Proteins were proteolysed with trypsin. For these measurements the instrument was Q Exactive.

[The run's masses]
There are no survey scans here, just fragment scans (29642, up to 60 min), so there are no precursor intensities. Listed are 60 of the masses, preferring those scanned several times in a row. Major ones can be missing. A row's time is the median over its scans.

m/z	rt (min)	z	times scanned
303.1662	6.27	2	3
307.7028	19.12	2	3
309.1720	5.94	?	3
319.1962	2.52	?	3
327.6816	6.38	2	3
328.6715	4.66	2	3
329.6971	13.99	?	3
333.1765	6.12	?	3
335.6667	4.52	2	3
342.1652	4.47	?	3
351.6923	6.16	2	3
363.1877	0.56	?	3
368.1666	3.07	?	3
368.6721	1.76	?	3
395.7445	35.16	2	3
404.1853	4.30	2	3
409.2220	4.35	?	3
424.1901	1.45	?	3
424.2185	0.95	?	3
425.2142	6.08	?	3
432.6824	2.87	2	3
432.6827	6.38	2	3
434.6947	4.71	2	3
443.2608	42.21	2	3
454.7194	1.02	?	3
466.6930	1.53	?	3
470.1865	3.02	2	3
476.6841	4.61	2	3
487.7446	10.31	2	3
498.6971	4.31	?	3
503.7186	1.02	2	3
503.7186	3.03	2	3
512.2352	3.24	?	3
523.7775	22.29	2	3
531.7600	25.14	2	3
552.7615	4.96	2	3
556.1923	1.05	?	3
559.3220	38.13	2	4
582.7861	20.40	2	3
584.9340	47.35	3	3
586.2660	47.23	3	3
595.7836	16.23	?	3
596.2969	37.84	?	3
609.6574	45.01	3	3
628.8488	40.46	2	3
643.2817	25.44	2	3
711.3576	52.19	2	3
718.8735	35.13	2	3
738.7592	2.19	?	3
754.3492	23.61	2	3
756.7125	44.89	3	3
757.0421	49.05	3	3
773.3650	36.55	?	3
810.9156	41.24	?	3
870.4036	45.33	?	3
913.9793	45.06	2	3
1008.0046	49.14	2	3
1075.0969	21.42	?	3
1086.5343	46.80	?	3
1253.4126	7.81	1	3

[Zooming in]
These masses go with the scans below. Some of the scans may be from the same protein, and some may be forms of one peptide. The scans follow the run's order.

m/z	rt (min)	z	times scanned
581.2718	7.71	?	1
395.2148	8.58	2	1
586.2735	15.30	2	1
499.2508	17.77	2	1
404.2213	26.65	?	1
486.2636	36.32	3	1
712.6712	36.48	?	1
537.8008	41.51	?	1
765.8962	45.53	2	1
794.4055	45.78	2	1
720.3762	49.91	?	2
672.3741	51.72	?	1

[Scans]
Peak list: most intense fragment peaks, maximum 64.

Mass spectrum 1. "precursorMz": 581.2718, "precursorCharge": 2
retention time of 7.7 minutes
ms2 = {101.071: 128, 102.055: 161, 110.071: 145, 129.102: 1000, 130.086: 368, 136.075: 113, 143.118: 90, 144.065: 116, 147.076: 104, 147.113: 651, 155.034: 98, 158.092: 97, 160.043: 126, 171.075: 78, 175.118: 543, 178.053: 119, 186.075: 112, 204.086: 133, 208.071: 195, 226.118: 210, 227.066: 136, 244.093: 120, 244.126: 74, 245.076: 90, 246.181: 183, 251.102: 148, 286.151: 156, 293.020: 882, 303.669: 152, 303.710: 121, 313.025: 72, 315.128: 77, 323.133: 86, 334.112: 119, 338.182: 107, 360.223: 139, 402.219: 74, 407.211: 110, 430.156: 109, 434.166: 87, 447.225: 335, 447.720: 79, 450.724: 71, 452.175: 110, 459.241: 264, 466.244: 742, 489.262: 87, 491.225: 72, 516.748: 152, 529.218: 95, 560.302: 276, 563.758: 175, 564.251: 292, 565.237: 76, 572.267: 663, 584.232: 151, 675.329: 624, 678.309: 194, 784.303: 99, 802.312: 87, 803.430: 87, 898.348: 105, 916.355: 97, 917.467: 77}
Annotation: 147.113 is y1 +K; 246.181 is y2 +V; 360.223 is y3 +N; 489.262 is y4 +E; 560.302 is y5 +A; 675.329 is y6 +D; 803.430 is y7 +K; 402.219 is y7 2+; 917.467 is y8 +N; 459.241 is y8 2+; 516.748 is y9 2+ +D; 245.076 is b2 +ED; 802.312 is b7; 916.355 is b8 +N; 129.102 is y1-H2O; 130.086 is y1-NH3; 450.724 is y8-NH3 2+; 227.066 is b2-H2O; 584.232 is b5-H2O; 784.303 is b7-H2O; 898.348 is b8-H2O; 102.055 is a1; 572.267 is p-H2O 2+; 315.128 is internal-AEN; 430.156 is internal-DAEN
Sequence: EDNKDAENVK (confidence 99%)

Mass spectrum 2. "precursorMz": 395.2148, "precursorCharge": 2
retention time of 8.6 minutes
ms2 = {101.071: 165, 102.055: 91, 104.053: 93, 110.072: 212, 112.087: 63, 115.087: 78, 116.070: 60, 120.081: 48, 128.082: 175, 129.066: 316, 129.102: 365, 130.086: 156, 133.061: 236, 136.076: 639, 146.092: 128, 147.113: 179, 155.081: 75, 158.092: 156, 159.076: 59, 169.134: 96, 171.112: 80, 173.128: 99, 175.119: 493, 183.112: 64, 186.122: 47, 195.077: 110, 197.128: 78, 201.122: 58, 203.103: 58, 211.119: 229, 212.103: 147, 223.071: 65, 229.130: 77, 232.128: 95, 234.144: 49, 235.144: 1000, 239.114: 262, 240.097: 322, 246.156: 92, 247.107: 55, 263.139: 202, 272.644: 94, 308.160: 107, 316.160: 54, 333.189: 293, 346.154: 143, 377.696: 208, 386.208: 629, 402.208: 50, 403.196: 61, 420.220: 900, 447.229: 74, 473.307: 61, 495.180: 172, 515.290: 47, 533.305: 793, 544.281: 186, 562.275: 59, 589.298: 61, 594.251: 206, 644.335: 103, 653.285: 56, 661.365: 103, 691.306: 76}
Annotation: 175.119 is y1 +R; 246.156 is y2 +A; 333.189 is y3 +S; 420.220 is y4 +S; 533.305 is y5 +L; 661.365 is y6 +Q; 158.092 is y1-NH3; 316.160 is y3-NH3; 402.208 is y4-H2O; 403.196 is y4-NH3; 515.290 is y5-H2O; 644.335 is y6-NH3; 239.114 is b2-H2O; 240.097 is b2-NH3; 101.071 is a1; 229.130 is a2; 386.208 is p-H2O 2+; 159.076 is internal-SA; 173.128 is internal-LS-CO; 183.112 is internal-LS-H2O; 201.122 is internal-LS; 112.087 is immonium R-NH3
Sequence: QQLSSAR (confidence 99%)

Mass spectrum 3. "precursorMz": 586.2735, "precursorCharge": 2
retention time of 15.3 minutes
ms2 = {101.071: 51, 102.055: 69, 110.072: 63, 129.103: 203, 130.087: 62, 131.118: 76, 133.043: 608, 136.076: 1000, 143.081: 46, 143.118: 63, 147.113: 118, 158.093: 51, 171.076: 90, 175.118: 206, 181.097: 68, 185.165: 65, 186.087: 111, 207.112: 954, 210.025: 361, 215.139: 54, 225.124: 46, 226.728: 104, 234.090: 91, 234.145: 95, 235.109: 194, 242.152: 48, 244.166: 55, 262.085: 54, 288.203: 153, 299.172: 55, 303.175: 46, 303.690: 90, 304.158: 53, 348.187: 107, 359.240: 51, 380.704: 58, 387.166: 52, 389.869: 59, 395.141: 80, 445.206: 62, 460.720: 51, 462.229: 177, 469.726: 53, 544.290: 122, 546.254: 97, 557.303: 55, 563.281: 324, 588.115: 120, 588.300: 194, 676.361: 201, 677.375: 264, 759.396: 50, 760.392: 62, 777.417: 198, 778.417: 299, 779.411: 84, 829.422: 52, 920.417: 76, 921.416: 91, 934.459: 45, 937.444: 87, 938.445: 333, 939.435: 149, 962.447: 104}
Annotation: 147.113 is y1 +K; 234.145 is y2 +S; 348.187 is y3 +N; 462.229 is y4 +N; 563.281 is y5 +T; 676.361 is y6 +L; 777.417 is y7 +T; 937.444 is y8 +C[Carbamidomethyl]; 235.109 is b2 +AY; 395.141 is b3 +C[Carbamidomethyl]; 129.103 is y1-H2O; 130.087 is y1-NH3; 445.206 is y4-NH3; 546.254 is y5-NH3; 759.396 is y7-H2O; 760.392 is y7-NH3; 920.417 is y8-NH3; 460.720 is y8-NH3 2+; 207.112 is a2; 215.139 is internal-TL; 234.090 is internal-C[Carbamidomethyl]T-CO; 262.085 is internal-C[Carbamidomethyl]T; 133.043 is immonium C(cam); 136.076 is immonium Y
Sequence: AYC[Carbamidomethyl]TLTNNSK (confidence 99%)

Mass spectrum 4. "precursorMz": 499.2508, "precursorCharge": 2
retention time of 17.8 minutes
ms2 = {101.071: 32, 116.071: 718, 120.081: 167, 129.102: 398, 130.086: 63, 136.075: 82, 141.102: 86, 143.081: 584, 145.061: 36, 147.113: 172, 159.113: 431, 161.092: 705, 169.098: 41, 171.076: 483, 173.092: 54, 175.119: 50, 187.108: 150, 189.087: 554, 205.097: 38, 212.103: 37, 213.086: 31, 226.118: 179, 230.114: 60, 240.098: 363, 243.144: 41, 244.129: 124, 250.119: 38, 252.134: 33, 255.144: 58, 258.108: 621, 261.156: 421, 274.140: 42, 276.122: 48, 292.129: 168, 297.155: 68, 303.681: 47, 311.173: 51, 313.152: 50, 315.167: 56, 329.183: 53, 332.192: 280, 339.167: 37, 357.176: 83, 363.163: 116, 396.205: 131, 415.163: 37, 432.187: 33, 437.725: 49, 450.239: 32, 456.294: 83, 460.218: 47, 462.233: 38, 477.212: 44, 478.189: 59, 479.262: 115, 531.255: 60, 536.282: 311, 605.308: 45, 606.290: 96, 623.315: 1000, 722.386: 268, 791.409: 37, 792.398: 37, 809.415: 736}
Annotation: 147.113 is y1 +K; 261.156 is y2 +N; 332.192 is y3 +A; 479.262 is y4 +F; 536.282 is y5 +G; 623.315 is y6 +S; 722.386 is y7 +V; 809.415 is y8 +S; 189.087 is b2 +ST; 276.122 is b3 +S; 129.102 is y1-H2O; 130.086 is y1-NH3; 243.144 is y2-H2O; 244.129 is y2-NH3; 315.167 is y3-NH3; 462.233 is y4-NH3; 605.308 is y6-H2O; 606.290 is y6-NH3; 791.409 is y8-H2O; 396.205 is y8-H2O 2+; 171.076 is b2-H2O; 258.108 is b3-H2O; 357.176 is b4-H2O; 161.092 is a2; 145.061 is internal-SG; 159.113 is internal-SV-CO; 169.098 is internal-SV-H2O; 187.108 is internal-SV; 205.097 is internal-GF; 274.140 is internal-SVS; 292.129 is internal-SGF; 120.081 is immonium F
Sequence: STSVSGFANK (confidence 99%)

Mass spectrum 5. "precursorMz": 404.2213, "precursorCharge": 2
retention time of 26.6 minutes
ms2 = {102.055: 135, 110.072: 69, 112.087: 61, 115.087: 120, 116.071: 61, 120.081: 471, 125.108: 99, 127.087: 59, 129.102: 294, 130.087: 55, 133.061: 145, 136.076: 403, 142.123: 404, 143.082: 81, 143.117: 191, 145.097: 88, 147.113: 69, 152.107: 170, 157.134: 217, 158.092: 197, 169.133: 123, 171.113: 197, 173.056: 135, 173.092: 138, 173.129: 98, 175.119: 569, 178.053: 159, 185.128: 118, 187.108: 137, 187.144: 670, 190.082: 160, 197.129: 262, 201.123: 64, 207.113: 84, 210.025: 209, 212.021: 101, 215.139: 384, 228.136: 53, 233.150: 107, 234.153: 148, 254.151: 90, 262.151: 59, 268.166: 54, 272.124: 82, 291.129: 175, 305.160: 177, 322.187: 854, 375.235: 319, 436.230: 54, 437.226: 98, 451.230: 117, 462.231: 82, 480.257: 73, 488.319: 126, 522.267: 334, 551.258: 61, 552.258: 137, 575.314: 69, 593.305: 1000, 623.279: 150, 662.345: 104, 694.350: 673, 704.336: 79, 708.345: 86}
Annotation: 175.119 is y1 +R; 322.187 is y2 +F; 451.230 is y3 +E; 522.267 is y4 +A; 593.305 is y5 +A; 694.350 is y6 +T; 215.139 is b2 +LT; 158.092 is y1-NH3; 305.160 is y2-NH3; 197.129 is b2-H2O; 268.166 is b3-H2O; 187.144 is a2; 115.087 is internal-AA-CO; 143.082 is internal-AA; 145.097 is internal-TA-CO; 173.092 is internal-TA; 272.124 is internal-AAE; 102.055 is immonium E; 112.087 is immonium R-NH3; 120.081 is immonium F
Sequence: LTAAEFR (confidence 99%)

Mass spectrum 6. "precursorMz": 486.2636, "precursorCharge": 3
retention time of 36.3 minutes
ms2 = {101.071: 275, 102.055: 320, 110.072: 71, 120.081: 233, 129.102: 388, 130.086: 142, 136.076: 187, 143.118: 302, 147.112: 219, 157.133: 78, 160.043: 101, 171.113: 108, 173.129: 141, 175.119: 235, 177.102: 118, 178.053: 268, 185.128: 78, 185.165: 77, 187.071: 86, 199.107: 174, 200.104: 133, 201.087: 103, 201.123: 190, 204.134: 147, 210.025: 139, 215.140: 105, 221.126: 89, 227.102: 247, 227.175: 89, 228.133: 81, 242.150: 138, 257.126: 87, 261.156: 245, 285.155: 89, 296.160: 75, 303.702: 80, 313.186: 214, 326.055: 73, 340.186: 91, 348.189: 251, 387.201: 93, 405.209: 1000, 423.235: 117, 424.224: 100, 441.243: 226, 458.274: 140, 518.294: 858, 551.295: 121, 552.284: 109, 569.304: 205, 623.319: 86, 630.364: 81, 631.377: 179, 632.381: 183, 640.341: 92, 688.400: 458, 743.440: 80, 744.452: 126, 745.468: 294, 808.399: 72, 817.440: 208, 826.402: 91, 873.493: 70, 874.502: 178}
Annotation: 147.112 is y1 +K; 204.134 is y2 +G; 261.156 is y3 +G; 348.189 is y4 +S; 405.209 is y5 +G; 518.294 is y6 +I; 631.377 is y7 +I; 688.400 is y8 +G; 817.440 is y9 +E; 200.104 is b2 +QA; 313.186 is b3 +L; 441.243 is b4 +Q; 569.304 is b5 +Q; 640.341 is b6 +A; 826.402 is b8 +EG; 129.102 is y1-H2O; 130.086 is y1-NH3; 387.201 is y5-H2O; 296.160 is b3-NH3; 423.235 is b4-H2O; 551.295 is b5-H2O; 623.319 is b6-NH3; 808.399 is b8-H2O; 101.071 is a1; 143.118 is internal-GI-CO; 157.133 is internal-AL-CO; 171.113 is internal-GI; 185.128 is internal-AL; 187.071 is internal-EG; 201.087 is internal-AE; 227.175 is internal-II; 242.150 is internal-LQ; 257.126 is internal-QQ; 102.055 is immonium E
Sequence: QALQQAEGIIGSGGK (confidence 99%)

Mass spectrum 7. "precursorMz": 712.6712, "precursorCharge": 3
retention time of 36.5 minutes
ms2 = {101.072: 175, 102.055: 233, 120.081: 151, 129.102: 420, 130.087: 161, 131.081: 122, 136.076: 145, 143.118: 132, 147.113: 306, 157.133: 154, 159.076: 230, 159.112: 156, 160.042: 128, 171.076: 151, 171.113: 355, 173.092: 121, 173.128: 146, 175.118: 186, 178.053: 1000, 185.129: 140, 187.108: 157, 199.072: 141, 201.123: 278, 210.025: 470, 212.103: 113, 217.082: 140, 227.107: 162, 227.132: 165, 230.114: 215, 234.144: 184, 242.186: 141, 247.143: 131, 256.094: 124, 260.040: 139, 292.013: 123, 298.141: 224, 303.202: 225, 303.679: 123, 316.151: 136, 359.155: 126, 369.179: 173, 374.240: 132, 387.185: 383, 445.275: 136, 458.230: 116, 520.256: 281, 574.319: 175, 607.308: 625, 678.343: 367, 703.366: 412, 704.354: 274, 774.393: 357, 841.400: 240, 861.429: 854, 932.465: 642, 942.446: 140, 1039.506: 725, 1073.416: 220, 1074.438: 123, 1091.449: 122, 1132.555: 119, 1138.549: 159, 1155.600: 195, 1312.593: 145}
Annotation: 147.113 is y1 +K; 303.202 is y3 +GV; 374.240 is y4 +A; 445.275 is y5 +A; 574.319 is y6 +E; 703.366 is y7 +E; 774.393 is y8 +A; 861.429 is y9 +S; 932.465 is y10 +A; 187.108 is b2 +VS; 316.151 is b3 +E; 387.185 is b4 +A; 458.230 is b5 +A; 1091.449 is b11; 129.102 is y1-H2O; 130.087 is y1-NH3; 298.141 is b3-H2O; 369.179 is b4-H2O; 1074.438 is b11-NH3; 159.112 is a2; 212.103 is internal-ASA-H2O; 230.114 is internal-ASA; 359.155 is internal-SEAA; 102.055 is immonium E
Sequence: VSEAATSDNESLASAEEAAGVK (confidence 99%)

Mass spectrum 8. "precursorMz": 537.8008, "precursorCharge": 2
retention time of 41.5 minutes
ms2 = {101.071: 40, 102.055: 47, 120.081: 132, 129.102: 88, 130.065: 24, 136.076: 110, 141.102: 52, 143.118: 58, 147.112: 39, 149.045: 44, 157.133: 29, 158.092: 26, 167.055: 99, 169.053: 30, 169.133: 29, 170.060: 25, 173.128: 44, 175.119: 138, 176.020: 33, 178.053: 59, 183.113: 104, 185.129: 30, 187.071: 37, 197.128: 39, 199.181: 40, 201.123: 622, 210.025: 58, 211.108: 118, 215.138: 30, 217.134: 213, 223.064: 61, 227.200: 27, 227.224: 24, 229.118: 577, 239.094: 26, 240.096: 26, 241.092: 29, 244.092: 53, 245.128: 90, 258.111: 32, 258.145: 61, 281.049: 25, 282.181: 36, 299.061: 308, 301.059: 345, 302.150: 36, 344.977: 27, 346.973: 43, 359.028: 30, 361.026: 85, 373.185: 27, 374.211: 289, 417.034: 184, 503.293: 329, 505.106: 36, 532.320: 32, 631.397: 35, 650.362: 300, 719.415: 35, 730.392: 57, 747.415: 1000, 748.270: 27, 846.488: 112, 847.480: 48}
Annotation: 175.119 is y1 +R; 503.293 is y5; 650.362 is y6 +F; 747.415 is y7 +P; 374.211 is y7 2+; 846.488 is y8 +V; 229.118 is b2 +EV; 158.092 is y1-NH3; 730.392 is y7-NH3; 211.108 is b2-H2O; 102.055 is a1; 201.123 is a2; 169.133 is internal-VP-CO; 197.128 is internal-VP; 217.134 is internal-PF-CO; 245.128 is internal-PF; 302.150 is internal-PFG; 373.185 is internal-PFGA; 120.081 is immonium F
Sequence: EVVPFGASLR (confidence 99%)

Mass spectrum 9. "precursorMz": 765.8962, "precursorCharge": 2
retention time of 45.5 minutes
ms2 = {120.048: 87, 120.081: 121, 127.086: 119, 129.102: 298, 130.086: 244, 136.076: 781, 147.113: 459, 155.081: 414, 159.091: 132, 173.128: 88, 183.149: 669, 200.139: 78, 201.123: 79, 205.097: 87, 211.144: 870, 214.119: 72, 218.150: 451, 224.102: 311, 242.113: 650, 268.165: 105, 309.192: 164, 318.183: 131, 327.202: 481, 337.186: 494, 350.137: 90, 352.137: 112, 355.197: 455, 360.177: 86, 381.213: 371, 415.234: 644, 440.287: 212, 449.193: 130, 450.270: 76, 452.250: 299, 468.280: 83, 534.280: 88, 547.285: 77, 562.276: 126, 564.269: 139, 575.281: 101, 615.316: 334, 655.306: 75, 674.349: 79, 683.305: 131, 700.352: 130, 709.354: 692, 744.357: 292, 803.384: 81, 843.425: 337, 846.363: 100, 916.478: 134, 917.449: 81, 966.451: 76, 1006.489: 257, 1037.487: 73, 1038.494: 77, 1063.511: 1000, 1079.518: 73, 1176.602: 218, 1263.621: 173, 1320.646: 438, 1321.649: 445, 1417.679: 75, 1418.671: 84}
Annotation: 147.113 is y1 +K; 218.150 is y2 +A; 381.213 is y3 +Y; 452.250 is y4 +A; 615.316 is y5 +Y; 744.357 is y6 +E; 843.425 is y7 +V; 1006.489 is y8 +Y; 1063.511 is y9 +G; 1176.602 is y10 +I; 1263.621 is y11 +S; 1320.646 is y12 +G; 709.354 is y13 2+ +P; 211.144 is b2 +LP; 268.165 is b3 +G; 355.197 is b4 +S; 468.280 is b5 +I; 916.478 is b9; 129.102 is y1-H2O; 130.086 is y1-NH3; 200.139 is y2-H2O; 201.123 is y2-NH3; 700.352 is y13-H2O 2+; 337.186 is b4-H2O; 450.270 is b5-H2O; 183.149 is a2; 327.202 is a4; 440.287 is a5; 127.086 is internal-PG-CO; 155.081 is internal-PG; 224.102 is internal-PGS-H2O; 242.113 is internal-PGS; 575.281 is internal-PGSIGY; 136.076 is immonium Y; 1321.649 is y12 isotope
Sequence: LPGSIGYVEYAYAK (confidence 99%)

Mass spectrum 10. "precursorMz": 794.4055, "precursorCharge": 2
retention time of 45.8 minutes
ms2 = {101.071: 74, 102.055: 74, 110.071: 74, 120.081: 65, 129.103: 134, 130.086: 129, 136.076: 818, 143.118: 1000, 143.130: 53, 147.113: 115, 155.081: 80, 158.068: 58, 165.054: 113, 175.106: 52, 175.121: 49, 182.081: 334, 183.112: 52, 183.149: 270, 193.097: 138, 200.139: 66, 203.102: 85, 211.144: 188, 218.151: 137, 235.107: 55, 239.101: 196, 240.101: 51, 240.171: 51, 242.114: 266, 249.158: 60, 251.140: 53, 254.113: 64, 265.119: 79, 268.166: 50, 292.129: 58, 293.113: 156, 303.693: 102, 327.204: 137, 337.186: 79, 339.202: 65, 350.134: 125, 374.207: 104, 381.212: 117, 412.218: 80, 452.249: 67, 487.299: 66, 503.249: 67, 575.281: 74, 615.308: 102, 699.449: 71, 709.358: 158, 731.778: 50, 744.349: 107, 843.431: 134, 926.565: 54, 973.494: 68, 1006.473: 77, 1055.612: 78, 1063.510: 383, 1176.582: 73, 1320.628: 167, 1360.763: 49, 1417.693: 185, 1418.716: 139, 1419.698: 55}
Against scan 9, the neutral mass is about 57.02 Da heavier. The peaks in common include scan 9's y5, y6, y7, y8, y9, y10, y12 and y13 2+. Shifted by that mass: scan 9's b2 to 268.166, b4 to 412.218, b9 to 973.494.
Annotation: 147.113 is y1 +K; 218.151 is y2 +A; 381.212 is y3 +Y; 452.249 is y4 +A; 615.308 is y5 +Y; 744.349 is y6 +E; 843.431 is y7 +V; 1006.473 is y8 +Y; 1063.510 is y9 +G; 1176.582 is y10 +I; 1320.628 is y12 +GS; 1417.693 is y13 +P; 709.358 is y13 2+; 268.166 is b2 +[Carbamidomethyl]-LP; 412.218 is b4 +GS; 973.494 is b9; 129.103 is y1-H2O; 130.086 is y1-NH3; 200.139 is y2-H2O; 143.118 is a1; 240.171 is a2; 155.081 is internal-PG; 235.107 is internal-YA; 242.114 is internal-PGS; 265.119 is internal-EY-CO; 293.113 is internal-EY; 575.281 is internal-PGSIGY; 102.055 is immonium E; 136.076 is immonium Y
Sequence: [Carbamidomethyl]-LPGSIGYVEYAYAK (confidence 85%) or something else (confidence 15%)

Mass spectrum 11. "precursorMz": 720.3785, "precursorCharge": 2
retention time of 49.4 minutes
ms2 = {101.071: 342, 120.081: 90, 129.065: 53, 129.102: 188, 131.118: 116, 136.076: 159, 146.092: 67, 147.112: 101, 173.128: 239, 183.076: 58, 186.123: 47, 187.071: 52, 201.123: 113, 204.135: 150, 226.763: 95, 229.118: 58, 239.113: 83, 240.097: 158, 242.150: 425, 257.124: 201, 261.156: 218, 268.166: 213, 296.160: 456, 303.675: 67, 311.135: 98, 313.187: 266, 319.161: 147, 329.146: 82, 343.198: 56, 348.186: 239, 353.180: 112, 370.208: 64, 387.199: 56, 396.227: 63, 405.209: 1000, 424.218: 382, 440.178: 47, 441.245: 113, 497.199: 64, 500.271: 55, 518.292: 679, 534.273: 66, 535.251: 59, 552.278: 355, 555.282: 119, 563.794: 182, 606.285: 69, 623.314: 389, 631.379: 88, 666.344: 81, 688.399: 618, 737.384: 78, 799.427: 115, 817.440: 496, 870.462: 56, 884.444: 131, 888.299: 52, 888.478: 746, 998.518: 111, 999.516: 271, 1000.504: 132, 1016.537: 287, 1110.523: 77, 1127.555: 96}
Relative to scan 6, the neutral mass is about 17.03 Da lighter. Recurring here: scan 6's y2, y3, y4, y5, y6, y7, y8 and y9. Shifted by that mass: scan 6's b2 to 183.076, b3 to 296.160, b4 to 424.218, b5 to 552.278, b6 to 623.314.
Annotation: 147.112 is y1 +K; 204.135 is y2 +G; 261.156 is y3 +G; 348.186 is y4 +S; 405.209 is y5 +G; 518.292 is y6 +I; 631.379 is y7 +I; 688.399 is y8 +G; 817.440 is y9 +E; 888.478 is y10 +A; 1016.537 is y11 +Q; 183.076 is b2 +[Gln->pyro-Glu]-QA; 296.160 is b3 +L; 424.218 is b4 +Q; 552.278 is b5 +Q; 623.314 is b6 +A; 129.102 is y1-H2O; 186.123 is y2-H2O; 387.199 is y5-H2O; 799.427 is y9-H2O; 870.462 is y10-H2O; 998.518 is y11-H2O; 999.516 is y11-NH3; 563.794 is y12-H2O 2+; 535.251 is b5-NH3; 606.285 is b6-NH3; 268.166 is a3; 187.071 is internal-EG; 242.150 is internal-LQ; 257.124 is internal-QQ; 311.135 is internal-QAE-H2O; 313.187 is internal-ALQ; 329.146 is internal-QAE; 370.208 is internal-LQQ; 441.245 is internal-ALQQ; 101.071 is immonium Q
Sequence: [Gln->pyro-Glu]-QALQQAEGIIGSGGK (confidence 99%)

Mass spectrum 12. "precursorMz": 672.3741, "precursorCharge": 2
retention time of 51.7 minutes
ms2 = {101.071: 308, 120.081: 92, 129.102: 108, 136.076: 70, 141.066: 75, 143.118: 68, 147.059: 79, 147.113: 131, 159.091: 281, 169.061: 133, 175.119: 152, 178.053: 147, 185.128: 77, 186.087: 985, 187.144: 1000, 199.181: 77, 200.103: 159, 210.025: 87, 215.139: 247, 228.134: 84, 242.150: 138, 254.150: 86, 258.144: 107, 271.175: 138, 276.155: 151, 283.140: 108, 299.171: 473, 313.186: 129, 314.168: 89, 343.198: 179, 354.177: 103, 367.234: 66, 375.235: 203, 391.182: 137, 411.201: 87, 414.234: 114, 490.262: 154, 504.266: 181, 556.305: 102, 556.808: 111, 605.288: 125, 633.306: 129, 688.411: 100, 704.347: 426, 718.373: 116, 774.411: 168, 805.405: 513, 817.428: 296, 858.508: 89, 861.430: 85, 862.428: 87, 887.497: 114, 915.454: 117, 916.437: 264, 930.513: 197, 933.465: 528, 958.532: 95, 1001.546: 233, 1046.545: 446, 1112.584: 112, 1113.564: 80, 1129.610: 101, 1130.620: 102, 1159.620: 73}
Annotation: 147.113 is y1 +K; 276.155 is y2 +E; 391.182 is y3 +D; 504.266 is y4 +I; 633.306 is y5 +E; 704.347 is y6 +A; 817.428 is y7 +I; 930.513 is y8 +L; 1001.546 is y9 +A; 1129.610 is y10 +Q; 215.139 is b2 +TI; 343.198 is b3 +Q; 414.234 is b4 +A; 129.102 is y1-H2O; 258.144 is y2-H2O; 1112.584 is y10-NH3; 556.305 is y10-H2O 2+; 187.144 is a2; 313.186 is internal-IQA; 314.168 is internal-IAE; 101.071 is immonium Q; 556.808 is y10-H2O 2+ isotope; 1130.620 is y10 isotope
Sequence: TIQALIAEIDEK (confidence 99%)

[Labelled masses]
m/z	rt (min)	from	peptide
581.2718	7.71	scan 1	EDNKDAENVK
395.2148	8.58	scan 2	QQLSSAR
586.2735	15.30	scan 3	AYC[Carbamidomethyl]TLTNNSK
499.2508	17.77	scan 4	STSVSGFANK
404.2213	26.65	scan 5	LTAAEFR
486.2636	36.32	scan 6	QALQQAEGIIGSGGK
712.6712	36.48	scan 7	VSEAATSDNESLASAEEAAGVK
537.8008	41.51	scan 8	EVVPFGASLR
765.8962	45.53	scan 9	LPGSIGYVEYAYAK
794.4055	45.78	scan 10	[Carbamidomethyl]-LPGSIGYVEYAYAK
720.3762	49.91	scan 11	[Gln->pyro-Glu]-QALQQAEGIIGSGGK
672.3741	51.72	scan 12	TIQALIAEIDEK